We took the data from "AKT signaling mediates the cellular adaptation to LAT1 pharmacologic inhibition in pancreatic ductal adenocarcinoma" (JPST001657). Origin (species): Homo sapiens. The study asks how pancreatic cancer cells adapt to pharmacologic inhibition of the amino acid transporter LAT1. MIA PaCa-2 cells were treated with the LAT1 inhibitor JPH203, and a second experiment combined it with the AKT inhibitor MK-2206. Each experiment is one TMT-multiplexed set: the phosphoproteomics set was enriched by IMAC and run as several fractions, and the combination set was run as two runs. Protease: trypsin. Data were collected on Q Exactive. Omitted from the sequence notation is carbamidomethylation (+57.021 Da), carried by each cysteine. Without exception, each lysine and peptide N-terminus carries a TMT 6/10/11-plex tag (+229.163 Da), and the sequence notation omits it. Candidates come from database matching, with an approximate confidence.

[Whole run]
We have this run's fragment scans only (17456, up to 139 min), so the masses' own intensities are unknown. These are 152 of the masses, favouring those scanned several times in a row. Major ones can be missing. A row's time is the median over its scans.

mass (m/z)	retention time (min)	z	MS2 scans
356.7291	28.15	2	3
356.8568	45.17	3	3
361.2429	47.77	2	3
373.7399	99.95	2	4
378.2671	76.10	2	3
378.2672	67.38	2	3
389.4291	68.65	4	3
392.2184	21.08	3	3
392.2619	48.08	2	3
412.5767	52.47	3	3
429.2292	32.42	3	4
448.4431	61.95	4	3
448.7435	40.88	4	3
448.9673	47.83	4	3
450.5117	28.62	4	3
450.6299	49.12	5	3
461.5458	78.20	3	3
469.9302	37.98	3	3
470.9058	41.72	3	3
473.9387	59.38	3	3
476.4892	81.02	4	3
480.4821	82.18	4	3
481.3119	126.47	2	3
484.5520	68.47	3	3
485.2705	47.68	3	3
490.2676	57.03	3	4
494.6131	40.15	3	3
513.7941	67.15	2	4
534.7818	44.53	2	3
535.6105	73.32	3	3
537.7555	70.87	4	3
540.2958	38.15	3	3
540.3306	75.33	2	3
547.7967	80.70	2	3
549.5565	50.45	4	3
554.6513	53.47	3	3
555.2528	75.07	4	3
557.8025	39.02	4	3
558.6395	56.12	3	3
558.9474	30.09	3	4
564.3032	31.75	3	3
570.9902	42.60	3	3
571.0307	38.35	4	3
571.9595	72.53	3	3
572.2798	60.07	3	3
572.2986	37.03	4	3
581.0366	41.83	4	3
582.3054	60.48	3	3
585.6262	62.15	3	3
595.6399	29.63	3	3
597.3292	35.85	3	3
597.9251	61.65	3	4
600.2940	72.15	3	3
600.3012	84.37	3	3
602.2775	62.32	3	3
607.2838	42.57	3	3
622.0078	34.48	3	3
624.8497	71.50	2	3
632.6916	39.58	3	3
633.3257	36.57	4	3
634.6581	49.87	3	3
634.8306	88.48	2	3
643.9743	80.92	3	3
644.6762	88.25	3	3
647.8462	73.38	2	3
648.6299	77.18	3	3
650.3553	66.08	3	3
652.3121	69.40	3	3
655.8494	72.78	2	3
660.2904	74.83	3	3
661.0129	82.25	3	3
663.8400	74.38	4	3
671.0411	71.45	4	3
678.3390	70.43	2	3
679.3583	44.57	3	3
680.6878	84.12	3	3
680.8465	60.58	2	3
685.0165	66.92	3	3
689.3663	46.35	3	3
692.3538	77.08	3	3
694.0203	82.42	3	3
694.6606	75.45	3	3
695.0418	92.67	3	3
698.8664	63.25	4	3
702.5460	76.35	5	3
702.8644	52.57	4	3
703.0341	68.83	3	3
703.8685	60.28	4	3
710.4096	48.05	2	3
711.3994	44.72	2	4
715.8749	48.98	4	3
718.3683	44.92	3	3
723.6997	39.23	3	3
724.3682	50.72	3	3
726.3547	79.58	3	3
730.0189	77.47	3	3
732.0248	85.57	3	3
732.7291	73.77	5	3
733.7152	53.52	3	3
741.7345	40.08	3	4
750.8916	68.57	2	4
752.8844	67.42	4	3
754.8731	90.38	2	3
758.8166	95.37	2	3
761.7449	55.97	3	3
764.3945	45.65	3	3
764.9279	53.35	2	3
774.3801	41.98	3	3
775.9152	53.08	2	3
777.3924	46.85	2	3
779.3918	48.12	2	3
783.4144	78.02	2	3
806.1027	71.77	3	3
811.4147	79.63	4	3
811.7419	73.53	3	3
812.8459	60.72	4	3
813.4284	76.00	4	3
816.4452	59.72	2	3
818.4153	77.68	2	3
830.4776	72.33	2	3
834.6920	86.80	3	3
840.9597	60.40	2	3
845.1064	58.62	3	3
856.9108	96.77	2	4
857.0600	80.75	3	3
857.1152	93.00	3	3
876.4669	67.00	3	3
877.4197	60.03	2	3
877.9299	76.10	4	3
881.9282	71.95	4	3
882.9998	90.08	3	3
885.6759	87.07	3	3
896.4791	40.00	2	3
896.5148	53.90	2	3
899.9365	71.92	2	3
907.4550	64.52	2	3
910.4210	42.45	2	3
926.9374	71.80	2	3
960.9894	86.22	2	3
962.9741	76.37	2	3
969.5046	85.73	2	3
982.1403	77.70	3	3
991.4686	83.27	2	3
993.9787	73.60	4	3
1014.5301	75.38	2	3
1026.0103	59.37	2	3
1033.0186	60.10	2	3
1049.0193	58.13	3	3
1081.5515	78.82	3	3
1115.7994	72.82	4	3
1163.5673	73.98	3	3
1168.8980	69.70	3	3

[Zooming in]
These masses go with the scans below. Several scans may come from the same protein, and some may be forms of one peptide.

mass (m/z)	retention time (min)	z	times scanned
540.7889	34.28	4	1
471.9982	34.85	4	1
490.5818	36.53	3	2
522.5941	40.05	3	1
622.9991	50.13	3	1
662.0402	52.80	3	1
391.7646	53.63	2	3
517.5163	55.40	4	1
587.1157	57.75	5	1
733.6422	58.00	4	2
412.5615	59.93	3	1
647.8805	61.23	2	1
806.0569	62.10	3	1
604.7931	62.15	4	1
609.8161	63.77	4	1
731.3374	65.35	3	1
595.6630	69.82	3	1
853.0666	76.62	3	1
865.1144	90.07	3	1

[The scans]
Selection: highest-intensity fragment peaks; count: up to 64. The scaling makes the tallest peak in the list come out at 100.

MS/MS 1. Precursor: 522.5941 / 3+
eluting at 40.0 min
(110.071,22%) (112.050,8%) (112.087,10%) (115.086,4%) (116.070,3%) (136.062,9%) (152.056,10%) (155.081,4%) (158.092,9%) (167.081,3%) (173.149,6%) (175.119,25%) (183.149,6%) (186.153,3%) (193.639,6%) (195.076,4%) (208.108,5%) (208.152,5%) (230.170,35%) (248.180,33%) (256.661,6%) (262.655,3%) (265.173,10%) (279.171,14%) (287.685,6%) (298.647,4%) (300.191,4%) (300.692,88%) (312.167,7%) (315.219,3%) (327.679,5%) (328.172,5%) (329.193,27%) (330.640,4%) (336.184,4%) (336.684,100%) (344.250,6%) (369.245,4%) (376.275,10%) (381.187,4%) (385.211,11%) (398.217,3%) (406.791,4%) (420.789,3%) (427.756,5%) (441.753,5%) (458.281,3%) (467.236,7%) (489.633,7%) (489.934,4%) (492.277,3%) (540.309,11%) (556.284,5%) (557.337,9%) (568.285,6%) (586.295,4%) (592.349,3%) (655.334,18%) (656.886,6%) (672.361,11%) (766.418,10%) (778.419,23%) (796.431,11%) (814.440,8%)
Peak annotations: Imm-R-NH3 112.087; internal PG 155.081; y1-NH3+ 158.092; y1+ 175.119; b1++ 193.639; whole tag 230.170; b3++ 279.171; y3-NH3+ 312.167; b4-H2O++ 327.679; b4-NH3++ 328.172; y3+ 329.193; b4++ 336.684; b5++ 385.211; y4-H3PO4+ 398.217; b6++ 441.753; parent-H3PO4+++ 489.934; b7++ 492.277; b3-NH3+ 540.309; b3+ 557.337; y6-H3PO4+ 586.295; b4-NH3+ 655.334; b4+ 672.361; y8-H3PO4+ 796.431
Shortlist: {"RGNDPLTSS(ph)PGR": "85%", "RGNDPLTS(ph)SPGR": "10%"}

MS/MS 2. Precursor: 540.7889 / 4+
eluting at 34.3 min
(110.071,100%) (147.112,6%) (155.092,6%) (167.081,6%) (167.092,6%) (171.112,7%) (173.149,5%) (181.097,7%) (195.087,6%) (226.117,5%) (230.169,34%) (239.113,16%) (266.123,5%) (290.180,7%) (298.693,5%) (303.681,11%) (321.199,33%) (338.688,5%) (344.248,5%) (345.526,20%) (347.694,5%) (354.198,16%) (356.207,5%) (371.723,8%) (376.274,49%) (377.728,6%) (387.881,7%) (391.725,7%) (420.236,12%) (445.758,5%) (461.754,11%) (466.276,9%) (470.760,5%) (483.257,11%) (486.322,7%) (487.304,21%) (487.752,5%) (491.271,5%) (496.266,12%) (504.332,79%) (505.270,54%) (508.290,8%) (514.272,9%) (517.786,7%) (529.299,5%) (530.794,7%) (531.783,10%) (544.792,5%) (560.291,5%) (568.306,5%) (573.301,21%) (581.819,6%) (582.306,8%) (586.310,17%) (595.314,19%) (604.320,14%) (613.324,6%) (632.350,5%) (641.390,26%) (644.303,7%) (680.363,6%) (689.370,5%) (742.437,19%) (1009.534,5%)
Peak annotations: Imm-H 110.071; whole tag 230.169; internal TH 239.113; internal HQ 266.123; y3++ 321.199; b4-NH3++ 347.694; b4++ 356.207; y4++ 371.723; y1+ 376.274; b5++ 391.725; b6++ 420.236; b7-H2O++ 461.754; b7++ 470.760; y2-H2O+ 486.322; y2-NH3+ 487.304; y2+ 504.332; b8-H3PO4++ 505.270; b10-H3PO4++ 604.320; y3+ 641.390; b10-H2O++ 644.303; y4+ 742.437; b8-H3PO4+ 1009.534
Shortlist: {"RTHSAGTS(ph)PTITHQK": "85%", "RTHSAGT(ph)SPTITHQK": "10%", "RTHSAGTSPT(ph)ITHQK": "5%"}

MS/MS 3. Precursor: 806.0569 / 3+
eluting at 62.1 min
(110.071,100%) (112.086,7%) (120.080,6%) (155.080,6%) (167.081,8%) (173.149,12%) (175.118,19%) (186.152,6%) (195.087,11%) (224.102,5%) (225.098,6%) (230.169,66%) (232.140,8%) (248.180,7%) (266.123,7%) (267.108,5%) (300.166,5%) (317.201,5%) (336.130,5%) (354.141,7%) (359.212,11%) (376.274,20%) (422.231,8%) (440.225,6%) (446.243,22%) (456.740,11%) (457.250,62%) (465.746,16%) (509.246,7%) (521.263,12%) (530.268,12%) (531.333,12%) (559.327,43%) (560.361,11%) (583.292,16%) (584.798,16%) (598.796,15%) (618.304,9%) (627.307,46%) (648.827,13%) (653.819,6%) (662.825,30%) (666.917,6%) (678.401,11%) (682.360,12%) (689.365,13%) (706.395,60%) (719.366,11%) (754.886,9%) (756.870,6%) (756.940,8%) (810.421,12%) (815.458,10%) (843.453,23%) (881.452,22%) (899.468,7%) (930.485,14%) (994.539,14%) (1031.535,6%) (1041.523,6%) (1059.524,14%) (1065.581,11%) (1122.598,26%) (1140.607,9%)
Peak annotations: Imm-H 110.071; Imm-R-NH3 112.086; Imm-F 120.080; internal PG 155.080; y1+ 175.118; internal HG 195.087; internal HS 225.098; whole tag 230.169; y2+ 232.140; internal HGA 266.123; internal EH 267.108; internal HSE-H2O 336.130; internal HSE 354.141; b1+ 359.212; b5++ 422.231; y5-NH3+ 440.225; b2+ 446.243; b6-H2O++ 456.740; y5+ 457.250; b6++ 465.746; b7-H2O++ 521.263; b7++ 530.268; a3+ 531.333; b3+ 559.327; y7-H3PO4+ 583.292; b8++ 598.796; b9-H2O++ 618.304; b9++ 627.307; b10-H2O++ 653.819; b10++ 662.825; a4+ 678.401; y8-H3PO4+ 682.360; b4+ 706.395; b11++ 719.366; b12++ 754.886; y9-H3PO4+ 810.421; a5+ 815.458; b5+ 843.453; y10-H3PO4+ 881.452; b6+ 930.485; y11-H3PO4+ 994.539; a7+ 1031.535; b7-H2O+ 1041.523; b7+ 1059.524; y12-H3PO4+ 1065.581; y13-H3PO4+ 1122.598
Shortlist: {"ESLFHSEHGALAQVGS(ph)PGAGR": "99%"}

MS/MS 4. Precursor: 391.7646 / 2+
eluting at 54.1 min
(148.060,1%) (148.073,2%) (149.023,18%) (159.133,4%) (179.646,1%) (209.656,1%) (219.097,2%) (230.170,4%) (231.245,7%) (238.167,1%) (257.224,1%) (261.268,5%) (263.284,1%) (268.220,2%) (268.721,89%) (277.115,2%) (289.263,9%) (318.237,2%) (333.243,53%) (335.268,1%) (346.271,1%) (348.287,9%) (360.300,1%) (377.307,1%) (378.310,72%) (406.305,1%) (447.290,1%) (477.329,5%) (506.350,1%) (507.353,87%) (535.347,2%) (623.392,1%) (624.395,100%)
Peak annotations: none made
Shortlist: unassigned

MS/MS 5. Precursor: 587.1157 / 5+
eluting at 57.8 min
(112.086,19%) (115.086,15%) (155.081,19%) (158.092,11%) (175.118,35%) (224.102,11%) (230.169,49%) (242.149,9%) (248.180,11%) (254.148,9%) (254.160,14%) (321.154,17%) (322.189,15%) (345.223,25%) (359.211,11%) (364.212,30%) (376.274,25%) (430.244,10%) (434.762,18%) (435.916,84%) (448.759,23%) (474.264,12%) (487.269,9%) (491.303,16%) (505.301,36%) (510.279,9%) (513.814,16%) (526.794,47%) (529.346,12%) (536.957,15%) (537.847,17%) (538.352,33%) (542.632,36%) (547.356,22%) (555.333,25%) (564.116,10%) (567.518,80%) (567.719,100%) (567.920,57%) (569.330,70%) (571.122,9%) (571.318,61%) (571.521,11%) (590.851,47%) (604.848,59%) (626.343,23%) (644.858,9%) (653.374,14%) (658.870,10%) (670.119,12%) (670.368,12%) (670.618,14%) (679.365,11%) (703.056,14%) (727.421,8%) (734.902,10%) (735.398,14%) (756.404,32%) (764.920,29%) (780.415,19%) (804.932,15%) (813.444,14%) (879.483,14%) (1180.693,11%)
Peak annotations: Imm-R-NH3 112.086; internal PG 155.081; y1-NH3+ 158.092; y1+ 175.118; whole tag 230.169; internal LQ 242.149; internal PGV 254.148; internal RP 254.160; b4++ 322.189; y3+ 345.223; b1+ 359.211; y6++ 364.212; b2+ 430.244; y11+++ 435.916; b7++ 448.759; y4+ 474.264; b3+ 487.269; b8++ 505.301; y9++ 526.794; parent-H3PO4^5 567.518; parent-H3PO4^5 isotope 567.719; parent-H3PO4^5 2nd isotope 567.920; b9++ 569.330; y5+ 571.318; b10++ 604.848; b4-NH3+ 626.343; b11-NH3++ 644.858; b11++ 653.374; y6+ 727.421; b14-H3PO4++ 764.920; b6-NH3+ 780.415; b15-H3PO4++ 813.444; b7-NH3+ 879.483
Shortlist: {"EAGRPGVLQAPPGS(ph)PRPLDRPEGLR": "99%"}

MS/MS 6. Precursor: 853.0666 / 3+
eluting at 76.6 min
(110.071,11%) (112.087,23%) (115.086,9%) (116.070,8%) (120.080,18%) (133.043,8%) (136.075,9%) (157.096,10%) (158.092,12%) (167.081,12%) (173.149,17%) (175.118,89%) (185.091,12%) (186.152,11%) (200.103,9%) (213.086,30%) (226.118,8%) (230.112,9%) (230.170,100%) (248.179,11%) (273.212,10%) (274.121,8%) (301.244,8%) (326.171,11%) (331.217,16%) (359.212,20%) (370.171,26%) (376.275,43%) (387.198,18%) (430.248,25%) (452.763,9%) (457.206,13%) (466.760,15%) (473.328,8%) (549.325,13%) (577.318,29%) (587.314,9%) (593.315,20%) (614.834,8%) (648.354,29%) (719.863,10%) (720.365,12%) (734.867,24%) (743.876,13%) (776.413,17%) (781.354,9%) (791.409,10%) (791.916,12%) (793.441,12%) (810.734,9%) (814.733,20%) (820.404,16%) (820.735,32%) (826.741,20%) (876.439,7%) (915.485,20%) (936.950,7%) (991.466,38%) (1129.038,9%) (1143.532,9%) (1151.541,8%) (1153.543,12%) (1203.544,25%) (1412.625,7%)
Peak annotations: Imm-R-NH3 112.087; Imm-F 120.080; Imm-C(cam) 133.043; internal PS-CO 157.096; y1-NH3+ 158.092; internal PS-H2O 167.081; y1+ 175.118; internal PS 185.091; internal AQ 200.103; internal PD 213.086; whole tag 230.170; internal CL 274.121; internal PDL 326.171; a1+ 331.217; b1+ 359.212; y3-NH3+ 370.171; y3+ 387.198; b2+ 430.248; y4-NH3+ 457.206; b6++ 466.760; a3+ 549.325; b3+ 577.318; y5+ 587.314; b9-H3PO4++ 593.315; b4+ 648.354; b12-H3PO4++ 734.867; b5+ 776.413; b13-H3PO4++ 791.409; b13-H3PO4++ isotope 791.916; parent-H3PO4+++ 820.404; parent-H3PO4+++ isotope 820.735; b6-NH3+ 915.485; b15-H3PO4++ 936.950; y8+ 991.466; y10+ 1203.544
Shortlist: {"EAFAQRPSS(ph)APDLMCLSPDR": "65%", "EAFAQRPS(ph)SAPDLMCLSPDR": "30%"}

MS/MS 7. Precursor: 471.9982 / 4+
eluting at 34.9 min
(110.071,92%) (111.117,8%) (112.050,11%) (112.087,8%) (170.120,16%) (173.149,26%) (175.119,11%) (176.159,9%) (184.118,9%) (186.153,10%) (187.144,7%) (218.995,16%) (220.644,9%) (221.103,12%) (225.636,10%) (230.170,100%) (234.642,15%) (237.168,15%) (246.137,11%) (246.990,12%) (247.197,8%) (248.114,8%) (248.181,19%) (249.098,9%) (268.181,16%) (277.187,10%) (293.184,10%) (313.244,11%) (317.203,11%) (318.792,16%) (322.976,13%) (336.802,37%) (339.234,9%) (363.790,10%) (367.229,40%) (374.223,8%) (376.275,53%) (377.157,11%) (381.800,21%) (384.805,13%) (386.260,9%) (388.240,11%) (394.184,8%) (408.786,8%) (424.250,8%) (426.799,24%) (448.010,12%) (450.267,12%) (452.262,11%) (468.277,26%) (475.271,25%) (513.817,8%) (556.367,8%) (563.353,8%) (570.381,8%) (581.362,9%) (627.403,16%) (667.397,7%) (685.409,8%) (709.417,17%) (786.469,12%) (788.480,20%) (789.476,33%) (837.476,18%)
Peak annotations: Imm-H 110.071; b1++ 184.118; b2-H2O++ 225.636; whole tag 230.170; b2++ 234.642; y2++ 237.168; a1+ 339.234; b1+ 367.229; y1+ 376.275; internal QQH 394.184; b2-H2O+ 450.267; b2+ 468.277; y3-H3PO4+ 556.367; b3-H2O+ 563.353; b3+ 581.362; y4-H3PO4+ 685.409; b4+ 709.417; b5+ 837.476
Shortlist: {"HTLQQHQET(ph)PK": "99%"}

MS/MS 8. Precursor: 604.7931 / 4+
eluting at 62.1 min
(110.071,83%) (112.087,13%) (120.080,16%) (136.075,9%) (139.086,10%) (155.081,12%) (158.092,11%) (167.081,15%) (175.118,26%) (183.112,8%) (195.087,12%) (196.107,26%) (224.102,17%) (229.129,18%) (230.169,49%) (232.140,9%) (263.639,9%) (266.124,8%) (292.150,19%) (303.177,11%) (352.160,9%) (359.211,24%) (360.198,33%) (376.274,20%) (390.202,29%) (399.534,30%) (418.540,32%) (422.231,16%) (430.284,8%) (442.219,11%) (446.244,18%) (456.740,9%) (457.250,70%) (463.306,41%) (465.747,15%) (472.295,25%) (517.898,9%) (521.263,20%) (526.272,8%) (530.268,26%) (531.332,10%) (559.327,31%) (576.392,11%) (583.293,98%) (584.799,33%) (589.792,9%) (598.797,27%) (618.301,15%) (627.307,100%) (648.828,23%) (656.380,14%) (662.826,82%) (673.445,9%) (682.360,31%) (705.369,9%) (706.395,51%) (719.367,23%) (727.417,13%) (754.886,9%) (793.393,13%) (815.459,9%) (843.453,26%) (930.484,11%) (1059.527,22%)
Same neutral mass as scan 3, in a different charge state and at about the same time. Recurring here: scan 3's b8++, b9++, b10++, b11++, b12++, y1+, y2+ and y5+.
Peak annotations: Imm-H 110.071; Imm-R-NH3 112.087; Imm-F 120.080; internal PG 155.081; y1-NH3+ 158.092; y1+ 175.118; internal HG 195.087; y5++ 229.129; whole tag 230.169; y2+ 232.140; y6-H3PO4++ 263.639; internal HGA 266.124; y7-H3PO4++ 292.150; y3+ 303.177; b1+ 359.211; y4+ 360.198; b8+++ 399.534; b9+++ 418.540; b5++ 422.231; b10+++ 442.219; b2+ 446.244; b6-H2O++ 456.740; y5+ 457.250; b6++ 465.747; b7-H2O++ 521.263; y6-H3PO4+ 526.272; b7++ 530.268; a3+ 531.332; b3+ 559.327; y7-H3PO4+ 583.293; b8-H2O++ 589.792; b8++ 598.797; b9-H2O++ 618.301; b9++ 627.307; b10++ 662.826; y8-H3PO4+ 682.360; b4+ 706.395; b11++ 719.367; b12++ 754.886; a5+ 815.459; b5+ 843.453; b6+ 930.484; b7+ 1059.527
Shortlist: {"ESLFHSEHGALAQVGS(ph)PGAGR": "99%"}

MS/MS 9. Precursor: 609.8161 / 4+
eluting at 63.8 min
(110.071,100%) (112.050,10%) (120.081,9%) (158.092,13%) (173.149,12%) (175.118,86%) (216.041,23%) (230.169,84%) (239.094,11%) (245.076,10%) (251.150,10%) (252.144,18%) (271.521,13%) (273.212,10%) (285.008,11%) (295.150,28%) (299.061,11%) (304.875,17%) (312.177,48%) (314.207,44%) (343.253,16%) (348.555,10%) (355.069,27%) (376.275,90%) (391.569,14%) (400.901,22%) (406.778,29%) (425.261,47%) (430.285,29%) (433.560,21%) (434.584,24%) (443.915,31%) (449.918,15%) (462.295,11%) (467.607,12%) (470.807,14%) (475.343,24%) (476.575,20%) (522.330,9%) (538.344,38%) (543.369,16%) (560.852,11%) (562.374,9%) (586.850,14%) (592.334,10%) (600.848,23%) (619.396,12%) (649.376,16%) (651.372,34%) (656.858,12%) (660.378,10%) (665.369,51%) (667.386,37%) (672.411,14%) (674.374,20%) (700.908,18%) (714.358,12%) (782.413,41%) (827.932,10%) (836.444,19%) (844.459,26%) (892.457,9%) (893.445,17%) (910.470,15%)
Peak annotations: Imm-H 110.071; y1-NH3+ 158.092; y1+ 175.118; whole tag 230.169; internal DE 245.076; internal IH 251.150; y2-NH3+ 295.150; y2+ 312.177; b3-H3PO4++ 406.778; y3+ 425.261; b6+++ 433.560; b4-H3PO4++ 470.807; b7+++ 476.575; y4+ 538.344; b6-H3PO4++ 600.848; y5-H2O+ 649.376; b7-H3PO4++ 665.369; y5+ 667.386; b7++ 714.358; y6+ 782.413; b10-H3PO4++ 836.444; y7-H2O+ 892.457; y7-NH3+ 893.445; y7+ 910.470
Shortlist: {"RKS(ph)QMEEVQDELIHR": "99%"}

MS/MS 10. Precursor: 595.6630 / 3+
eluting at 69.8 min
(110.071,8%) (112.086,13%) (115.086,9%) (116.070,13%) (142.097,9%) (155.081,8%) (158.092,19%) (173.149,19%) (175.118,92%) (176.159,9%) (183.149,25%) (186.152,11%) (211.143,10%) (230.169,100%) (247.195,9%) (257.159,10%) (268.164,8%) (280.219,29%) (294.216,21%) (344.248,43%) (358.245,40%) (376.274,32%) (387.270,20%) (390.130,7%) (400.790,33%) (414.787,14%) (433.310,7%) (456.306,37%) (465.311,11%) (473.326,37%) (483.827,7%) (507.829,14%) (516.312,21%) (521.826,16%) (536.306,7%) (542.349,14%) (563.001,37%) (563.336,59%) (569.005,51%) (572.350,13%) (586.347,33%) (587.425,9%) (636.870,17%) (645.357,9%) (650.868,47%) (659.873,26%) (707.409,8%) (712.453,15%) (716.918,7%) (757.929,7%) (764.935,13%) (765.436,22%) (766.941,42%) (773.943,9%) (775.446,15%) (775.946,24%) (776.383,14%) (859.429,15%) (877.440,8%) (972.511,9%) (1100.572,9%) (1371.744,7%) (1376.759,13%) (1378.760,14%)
Peak annotations: Imm-R-NH3 112.086; y1-NH3+ 158.092; y1+ 175.118; whole tag 230.169; y2-NH3+ 257.159; b1++ 294.216; b2++ 358.245; y3+ 387.270; internal MEE 390.130; b3++ 414.787; b4-H3PO4++ 456.306; y4+ 516.312; b5-H3PO4++ 521.826; parent-H3PO4+++ 563.001; parent-H3PO4+++ isotope 563.336; b6-H3PO4++ 586.347; b1+ 587.425; y5+ 645.357; b7-H3PO4++ 650.868; b8-H3PO4++ 707.409; y7-H3PO4+ 859.429; y8-H3PO4+ 972.511; y9-H3PO4+ 1100.572
Shortlist: {"KQIT(ph)MEELVR": "99%"}

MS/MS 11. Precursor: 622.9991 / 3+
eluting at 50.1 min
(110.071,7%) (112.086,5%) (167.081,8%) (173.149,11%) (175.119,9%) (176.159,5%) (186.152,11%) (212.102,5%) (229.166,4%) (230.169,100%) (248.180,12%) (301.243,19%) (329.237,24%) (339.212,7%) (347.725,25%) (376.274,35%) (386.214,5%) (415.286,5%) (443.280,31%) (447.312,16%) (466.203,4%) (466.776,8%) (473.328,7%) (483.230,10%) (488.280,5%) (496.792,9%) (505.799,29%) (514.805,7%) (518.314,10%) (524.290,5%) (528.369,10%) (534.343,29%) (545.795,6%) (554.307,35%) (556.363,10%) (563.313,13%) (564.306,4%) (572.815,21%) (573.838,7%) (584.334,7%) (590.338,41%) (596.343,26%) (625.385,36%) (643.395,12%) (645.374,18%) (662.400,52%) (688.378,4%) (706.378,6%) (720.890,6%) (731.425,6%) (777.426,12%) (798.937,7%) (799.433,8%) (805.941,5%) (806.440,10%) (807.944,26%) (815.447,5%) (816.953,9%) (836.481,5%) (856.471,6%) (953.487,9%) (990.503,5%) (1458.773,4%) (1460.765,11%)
Peak annotations: Imm-R-NH3 112.086; whole tag 230.169; a1+ 301.243; b1+ 329.237; y1+ 376.274; a2+ 415.286; b2+ 443.280; y2+ 447.312; y6++ 466.776; b7-H3PO4++ 496.792; a3+ 528.369; y3+ 534.343; b3+ 556.363; y8-H2O++ 563.313; b4-H3PO4+ 625.385; y4-NH3+ 645.374; y4+ 662.400; b6-H3PO4+ 836.481
Shortlist: {"VNLS(ph)PNRNQSAK via the M+1 peak": "50%", "VNLSPNRN(deam)QS(ph)AK": "25%", "something unlisted": "25%"}

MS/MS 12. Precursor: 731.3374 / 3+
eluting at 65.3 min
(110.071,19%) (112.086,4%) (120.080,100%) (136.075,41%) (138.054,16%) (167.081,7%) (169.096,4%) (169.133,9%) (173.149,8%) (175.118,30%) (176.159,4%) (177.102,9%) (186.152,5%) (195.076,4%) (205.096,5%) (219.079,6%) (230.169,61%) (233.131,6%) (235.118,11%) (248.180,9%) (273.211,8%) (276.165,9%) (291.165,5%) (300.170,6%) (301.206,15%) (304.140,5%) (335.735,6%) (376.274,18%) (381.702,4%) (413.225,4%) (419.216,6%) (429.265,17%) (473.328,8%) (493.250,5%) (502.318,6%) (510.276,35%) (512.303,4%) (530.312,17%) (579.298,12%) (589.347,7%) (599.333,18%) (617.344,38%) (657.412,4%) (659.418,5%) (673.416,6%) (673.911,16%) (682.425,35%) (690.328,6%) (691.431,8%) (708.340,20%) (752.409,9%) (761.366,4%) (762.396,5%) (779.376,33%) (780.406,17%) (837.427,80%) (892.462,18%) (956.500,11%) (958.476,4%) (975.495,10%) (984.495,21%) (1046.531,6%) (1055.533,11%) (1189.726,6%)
Peak annotations: Imm-H 110.071; Imm-R-NH3 112.086; Imm-F 120.080; Imm-Y 136.075; y1+ 175.118; internal GF-CO 177.102; internal GF 205.096; internal AM(ox) 219.079; whole tag 230.169; internal PH 235.118; a1+ 273.211; y2+ 276.165; b1+ 301.206; y3+ 413.225; b2+ 429.265; y4-NH3+ 493.250; a3+ 502.318; y4+ 510.276; b3-H2O+ 512.303; b3+ 530.312; y5-H3PO4+ 579.298; a4+ 589.347; b4-H2O+ 599.333; b4+ 617.344; y6-H3PO4+ 708.340; a5+ 752.409; b5-H2O+ 762.396; y7-H3PO4+ 779.376; b5+ 780.406; b6+ 837.427; y8-H3PO4+ 892.462; a7+ 956.500; b7+ 984.495; b8+ 1055.533
Shortlist: {"AQTSYGFAM(ox)LAES(ph)PHTR": "99%"}

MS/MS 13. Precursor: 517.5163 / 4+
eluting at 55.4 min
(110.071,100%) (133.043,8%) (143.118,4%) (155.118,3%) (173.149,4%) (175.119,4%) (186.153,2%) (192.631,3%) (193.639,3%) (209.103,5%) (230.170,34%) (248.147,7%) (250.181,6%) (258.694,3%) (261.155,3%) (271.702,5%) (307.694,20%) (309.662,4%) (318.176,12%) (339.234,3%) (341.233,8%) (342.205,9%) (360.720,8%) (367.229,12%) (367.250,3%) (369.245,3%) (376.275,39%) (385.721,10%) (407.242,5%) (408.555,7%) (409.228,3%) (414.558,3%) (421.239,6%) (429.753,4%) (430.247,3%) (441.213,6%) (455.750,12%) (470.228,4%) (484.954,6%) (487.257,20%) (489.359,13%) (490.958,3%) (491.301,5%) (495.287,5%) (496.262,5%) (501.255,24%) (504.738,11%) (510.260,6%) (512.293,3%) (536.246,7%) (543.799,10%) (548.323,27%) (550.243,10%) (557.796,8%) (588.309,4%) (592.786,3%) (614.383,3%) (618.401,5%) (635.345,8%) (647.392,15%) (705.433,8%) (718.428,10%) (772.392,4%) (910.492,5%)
Peak annotations: Imm-H 110.071; Imm-C(cam) 133.043; b1++ 193.639; internal HA 209.103; whole tag 230.170; b2++ 250.181; b3++ 307.694; b4-H3PO4++ 342.205; y1+ 376.275; b5-H3PO4++ 385.721; b6-H3PO4++ 421.239; b6++ 470.228; y2+ 491.301; b7-H3PO4++ 501.255; y3+ 548.323; b7++ 550.243; b8-H3PO4++ 557.796; b3+ 614.383; y4+ 647.392; y5+ 718.428
Shortlist: {"RLDS(ph)SACLHAVGDK": "90%", "RLDSS(ph)ACLHAVGDK": "5%"}

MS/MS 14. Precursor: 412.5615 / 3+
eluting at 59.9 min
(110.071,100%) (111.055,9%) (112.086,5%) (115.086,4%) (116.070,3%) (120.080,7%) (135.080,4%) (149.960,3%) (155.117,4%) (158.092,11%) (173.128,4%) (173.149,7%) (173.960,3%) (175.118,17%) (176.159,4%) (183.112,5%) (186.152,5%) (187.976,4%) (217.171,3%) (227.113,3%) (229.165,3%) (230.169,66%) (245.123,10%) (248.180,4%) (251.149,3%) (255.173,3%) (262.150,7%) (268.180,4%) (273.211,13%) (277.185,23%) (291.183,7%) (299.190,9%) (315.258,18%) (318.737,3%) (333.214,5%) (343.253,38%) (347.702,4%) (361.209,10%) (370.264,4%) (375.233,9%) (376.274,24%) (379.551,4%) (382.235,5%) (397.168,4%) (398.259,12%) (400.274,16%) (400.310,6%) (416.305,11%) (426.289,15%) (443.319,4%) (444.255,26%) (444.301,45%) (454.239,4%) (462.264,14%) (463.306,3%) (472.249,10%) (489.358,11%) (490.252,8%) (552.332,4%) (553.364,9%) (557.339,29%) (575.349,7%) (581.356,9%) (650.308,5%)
Peak annotations: Imm-H 110.071; Imm-R-NH3 112.086; y1-NH3+ 158.092; y1+ 175.118; whole tag 230.169; y2-NH3+ 245.123; internal HL 251.149; y2+ 262.150; b3++ 291.183; a1+ 315.258; b1+ 343.253; y6-H3PO4++ 347.702; y3+ 375.233; b5-H3PO4++ 382.235; a2+ 416.305; b2-H2O+ 426.289; y4-H3PO4+ 444.255; b2+ 444.301; a3+ 553.364; y5-H3PO4+ 557.339; b3+ 581.356
Shortlist: {"LTHLS(ph)LSR": "99%"}

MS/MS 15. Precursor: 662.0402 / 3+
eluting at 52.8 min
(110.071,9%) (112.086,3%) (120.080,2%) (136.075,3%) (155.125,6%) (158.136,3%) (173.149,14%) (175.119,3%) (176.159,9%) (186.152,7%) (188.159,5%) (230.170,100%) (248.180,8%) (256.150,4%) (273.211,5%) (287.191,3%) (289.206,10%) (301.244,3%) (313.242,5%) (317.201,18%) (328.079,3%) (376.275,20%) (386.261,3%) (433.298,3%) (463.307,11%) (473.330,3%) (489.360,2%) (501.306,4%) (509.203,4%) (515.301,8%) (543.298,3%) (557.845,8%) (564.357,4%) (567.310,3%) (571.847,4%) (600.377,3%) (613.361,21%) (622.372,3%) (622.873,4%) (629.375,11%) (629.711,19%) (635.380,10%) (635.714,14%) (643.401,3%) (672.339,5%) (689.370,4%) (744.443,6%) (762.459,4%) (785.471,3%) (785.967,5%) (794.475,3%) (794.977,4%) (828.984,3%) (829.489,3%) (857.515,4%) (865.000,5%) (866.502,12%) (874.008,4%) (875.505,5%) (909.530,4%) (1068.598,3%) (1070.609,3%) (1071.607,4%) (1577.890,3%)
Peak annotations: whole tag 230.170; a1+ 289.206; b1+ 317.201; y1+ 376.275; a2+ 386.261; y2+ 463.307; b5++ 515.301; b3+ 543.298; y3+ 564.357; b6++ 571.847; b7-H3PO4++ 613.361; parent-H3PO4+++ 629.375; parent-H3PO4+++ isotope 629.711; y4-H2O+ 643.401; b4+ 672.339; y5-H3PO4+ 744.443; y10-H3PO4++ 785.471; y10-H3PO4++ isotope 785.967
Shortlist: {"SPEEKLT(ph)PTSK": "99%"}

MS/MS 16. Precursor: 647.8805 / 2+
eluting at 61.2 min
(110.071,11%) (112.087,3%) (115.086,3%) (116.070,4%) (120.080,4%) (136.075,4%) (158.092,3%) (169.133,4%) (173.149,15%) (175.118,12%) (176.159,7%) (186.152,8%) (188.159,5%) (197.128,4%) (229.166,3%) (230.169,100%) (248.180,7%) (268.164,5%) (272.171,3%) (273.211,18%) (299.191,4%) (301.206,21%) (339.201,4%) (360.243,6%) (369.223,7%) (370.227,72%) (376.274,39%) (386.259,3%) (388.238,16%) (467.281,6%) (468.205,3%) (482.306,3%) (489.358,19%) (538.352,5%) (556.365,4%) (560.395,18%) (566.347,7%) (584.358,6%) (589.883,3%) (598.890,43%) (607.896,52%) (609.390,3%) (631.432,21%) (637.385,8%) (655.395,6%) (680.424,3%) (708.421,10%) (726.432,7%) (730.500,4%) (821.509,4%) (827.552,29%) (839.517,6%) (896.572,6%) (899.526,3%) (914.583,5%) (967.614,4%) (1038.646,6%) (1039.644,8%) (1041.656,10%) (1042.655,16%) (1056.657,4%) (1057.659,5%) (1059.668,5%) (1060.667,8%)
Peak annotations: internal PV-CO 169.133; internal PV 197.128; whole tag 230.169; internal PVA 268.164; a1+ 273.211; b1+ 301.206; internal PVAA 339.201; b2-H3PO4+ 370.227; y1+ 376.274; b3-H3PO4+ 467.281; b2+ 468.205; y2+ 489.358; y3+ 560.395; b4-H3PO4+ 566.347; parent-H3PO4++ 598.890; y4+ 631.432; b5-H3PO4+ 637.385; b6-H3PO4+ 708.421; y5+ 730.500; b7-H3PO4+ 821.509; y6+ 827.552; y7-H3PO4+ 896.572
Shortlist: {"AS(ph)PVAALK": "99%"}

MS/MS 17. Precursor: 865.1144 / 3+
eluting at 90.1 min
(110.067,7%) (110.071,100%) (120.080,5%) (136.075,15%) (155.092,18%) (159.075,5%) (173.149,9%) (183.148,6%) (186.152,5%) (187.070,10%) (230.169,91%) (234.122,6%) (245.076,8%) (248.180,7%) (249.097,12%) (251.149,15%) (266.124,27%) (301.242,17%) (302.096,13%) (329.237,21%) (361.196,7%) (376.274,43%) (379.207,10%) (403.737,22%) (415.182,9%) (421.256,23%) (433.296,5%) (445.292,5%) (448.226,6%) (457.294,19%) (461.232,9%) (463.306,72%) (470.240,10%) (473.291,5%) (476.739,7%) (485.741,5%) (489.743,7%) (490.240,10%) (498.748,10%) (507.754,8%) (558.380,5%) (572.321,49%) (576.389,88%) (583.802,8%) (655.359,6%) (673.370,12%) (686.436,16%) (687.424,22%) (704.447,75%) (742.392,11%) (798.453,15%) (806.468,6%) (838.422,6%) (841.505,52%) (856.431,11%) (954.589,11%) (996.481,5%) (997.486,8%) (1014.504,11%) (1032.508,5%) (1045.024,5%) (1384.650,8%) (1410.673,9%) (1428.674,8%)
Peak annotations: Imm-H 110.071; internal TG 159.075; internal GE 187.070; whole tag 230.169; internal ED 245.076; internal IH 251.149; internal HQ 266.124; a1+ 301.242; internal GED 302.096; b1+ 329.237; y1+ 376.274; internal IHQ 379.207; internal LGED 415.182; y5++ 421.256; y2-H2O+ 445.292; b2+ 457.294; y2+ 463.306; y3-H2O+ 558.380; b3+ 572.321; y3+ 576.389; b4-H2O+ 655.359; b4+ 673.370; y4-H2O+ 686.436; y4-NH3+ 687.424; y4+ 704.447; b5-H3PO4+ 742.392; y5+ 841.505; b6-H3PO4+ 856.431; y6+ 954.589; b8-H3PO4+ 1014.504; b12-H3PO4+ 1428.674
Shortlist: {"VQDTS(ph)NTGLGEDIIHQLSK": "75%", "VQDTSNT(ph)GLGEDIIHQLSK": "20%"}

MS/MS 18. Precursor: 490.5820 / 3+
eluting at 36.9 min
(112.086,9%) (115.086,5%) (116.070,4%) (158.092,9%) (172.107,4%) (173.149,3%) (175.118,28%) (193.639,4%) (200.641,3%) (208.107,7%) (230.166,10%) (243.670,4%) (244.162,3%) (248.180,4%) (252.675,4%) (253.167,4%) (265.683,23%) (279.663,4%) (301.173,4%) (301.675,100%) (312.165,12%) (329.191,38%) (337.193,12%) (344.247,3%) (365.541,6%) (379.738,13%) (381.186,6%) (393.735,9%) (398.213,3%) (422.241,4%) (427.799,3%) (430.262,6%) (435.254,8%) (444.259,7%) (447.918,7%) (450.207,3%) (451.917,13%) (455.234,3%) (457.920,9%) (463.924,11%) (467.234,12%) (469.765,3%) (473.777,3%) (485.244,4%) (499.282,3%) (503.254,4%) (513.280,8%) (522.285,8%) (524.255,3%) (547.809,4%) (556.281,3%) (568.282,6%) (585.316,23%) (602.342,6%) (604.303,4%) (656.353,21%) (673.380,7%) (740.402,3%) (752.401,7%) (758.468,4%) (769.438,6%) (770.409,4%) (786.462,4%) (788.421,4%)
Peak annotations: Imm-R-NH3 112.086; y1-NH3+ 158.092; y1+ 175.118; b1++ 193.639; b2++ 244.162; b3++ 301.675; y3-NH3+ 312.165; y3+ 329.191; b4++ 337.193; b5++ 393.735; y4-H3PO4+ 398.213; b6-H2O++ 435.254; b6++ 444.259; parent-H3PO4+++ 457.920; y5-H3PO4+ 485.244; b8-H3PO4++ 522.285; b3-NH3+ 585.316; b3+ 602.342; b4-NH3+ 656.353; b4+ 673.380; a5+ 758.468; b5-NH3+ 769.438; y8-H3PO4+ 770.409; b5+ 786.462
Shortlist: {"RTDALTSS(ph)PGR": "50%", "RTDALT(ph)SSPGR": "45%"}

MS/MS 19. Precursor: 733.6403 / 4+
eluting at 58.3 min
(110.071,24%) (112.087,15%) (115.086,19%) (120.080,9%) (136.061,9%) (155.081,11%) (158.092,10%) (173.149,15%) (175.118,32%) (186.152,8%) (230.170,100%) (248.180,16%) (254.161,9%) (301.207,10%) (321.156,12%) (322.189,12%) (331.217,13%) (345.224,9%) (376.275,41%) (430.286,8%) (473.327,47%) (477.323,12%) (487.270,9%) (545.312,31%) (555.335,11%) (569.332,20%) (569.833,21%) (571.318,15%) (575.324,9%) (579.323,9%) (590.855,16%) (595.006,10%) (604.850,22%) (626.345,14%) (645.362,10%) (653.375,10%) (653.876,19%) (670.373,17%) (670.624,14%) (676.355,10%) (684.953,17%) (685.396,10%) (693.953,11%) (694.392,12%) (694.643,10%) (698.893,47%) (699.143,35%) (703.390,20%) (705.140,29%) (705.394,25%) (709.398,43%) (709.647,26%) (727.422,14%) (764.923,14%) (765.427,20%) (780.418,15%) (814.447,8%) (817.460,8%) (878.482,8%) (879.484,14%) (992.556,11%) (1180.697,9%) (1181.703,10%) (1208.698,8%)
Same neutral mass as scan 5, at another charge. The peaks in common include that scan's b4++, b9++, b10++, b11++, y1+, y3+, y5+ and y6+.
Peak annotations: Imm-R-NH3 112.087; y1-NH3+ 158.092; y1+ 175.118; whole tag 230.170; b4++ 322.189; a1+ 331.217; y3+ 345.224; b3+ 487.270; b9++ 569.332; b9++ isotope 569.833; y5+ 571.318; internal PRPLD 579.323; b10++ 604.850; b4-NH3+ 626.345; b11++ 653.375; y6+ 727.422; b14-H3PO4++ 764.923; b14-H3PO4++ isotope 765.427; b6-NH3+ 780.418; b7-NH3+ 879.484; a10+ 1180.697; a10+ isotope 1181.703; b10+ 1208.698
Shortlist: {"EAGRPGVLQAPPGS(ph)PRPLDRPEGLR": "85%", "something unlisted": "15%"}

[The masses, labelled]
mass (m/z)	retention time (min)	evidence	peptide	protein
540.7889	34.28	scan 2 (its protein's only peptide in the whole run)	RTHSAGTS(ph)PTITHQK (site uncertain)	IRS1 (rests on one peptide)
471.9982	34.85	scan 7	HTLQQHQET(ph)PK	NUFIP2
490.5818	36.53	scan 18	RTDALTSS(ph)PGR (site uncertain)	MCM2
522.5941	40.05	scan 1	RGNDPLTSS(ph)PGR (site uncertain)	MCM2
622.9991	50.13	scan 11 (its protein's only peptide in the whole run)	VNLS(ph)PNRNQSAK via the M+1 peak (uncertain)	IRS1, if the peptide is right (rests on one peptide)
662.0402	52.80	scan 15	SPEEKLT(ph)PTSK	WDR75
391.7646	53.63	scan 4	unlabelled	-
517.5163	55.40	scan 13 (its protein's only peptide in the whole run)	RLDS(ph)SACLHAVGDK (site uncertain)	GFPT2 (rests on one peptide)
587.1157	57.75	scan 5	EAGRPGVLQAPPGS(ph)PRPLDRPEGLR	TNRC18
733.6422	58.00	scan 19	EAGRPGVLQAPPGS(ph)PRPLDRPEGLR	TNRC18
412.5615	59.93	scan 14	LTHLS(ph)LSR	CDC25B
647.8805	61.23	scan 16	AS(ph)PVAALK	TNRC18
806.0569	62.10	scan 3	ESLFHSEHGALAQVGS(ph)PGAGR	C2CD4C
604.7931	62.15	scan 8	ESLFHSEHGALAQVGS(ph)PGAGR	C2CD4C
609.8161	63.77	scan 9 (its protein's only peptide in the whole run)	RKS(ph)QMEEVQDELIHR	EPS8 (rests on one peptide)
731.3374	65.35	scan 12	AQTSYGFAM(ox)LAES(ph)PHTR	C2CD4C
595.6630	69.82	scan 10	KQIT(ph)MEELVR	PLEC
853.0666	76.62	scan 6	EAFAQRPSS(ph)APDLMCLSPDR (site uncertain)	CDC25B
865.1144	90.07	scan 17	VQDTS(ph)NTGLGEDIIHQLSK (site uncertain)	WDR75

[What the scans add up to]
- Scans 1 and 18: 2 peptides of DNA replication licensing factor MCM2 (MCM2, P49736). These scans cover residues 19-30 and 34-44 of its 904 residues.
- Scans 3, 8 and 12: 2 peptides of C2 calcium-dependent domain-containing protein 4C (C2CD4C, Q8TF44). These scans cover residues 144-160 and 163-183 of its 421 residues.
- Scans 5, 16 and 19: 2 peptides of Trinucleotide repeat-containing gene 18 protein (TNRC18, O15417). These scans cover residues 403-427 and 998-1005 of its 2968 residues.
- Scans 6 and 14: 2 peptides of M-phase inducer phosphatase 2 (CDC25B, P30305). These scans cover residues 85-92 and 222-241 of its 580 residues.
- Scans 15 and 17: 2 peptides of WD repeat-containing protein 75 (WDR75, Q8IWA0). These scans cover residues 672-682 and 792-810 of its 830 residues.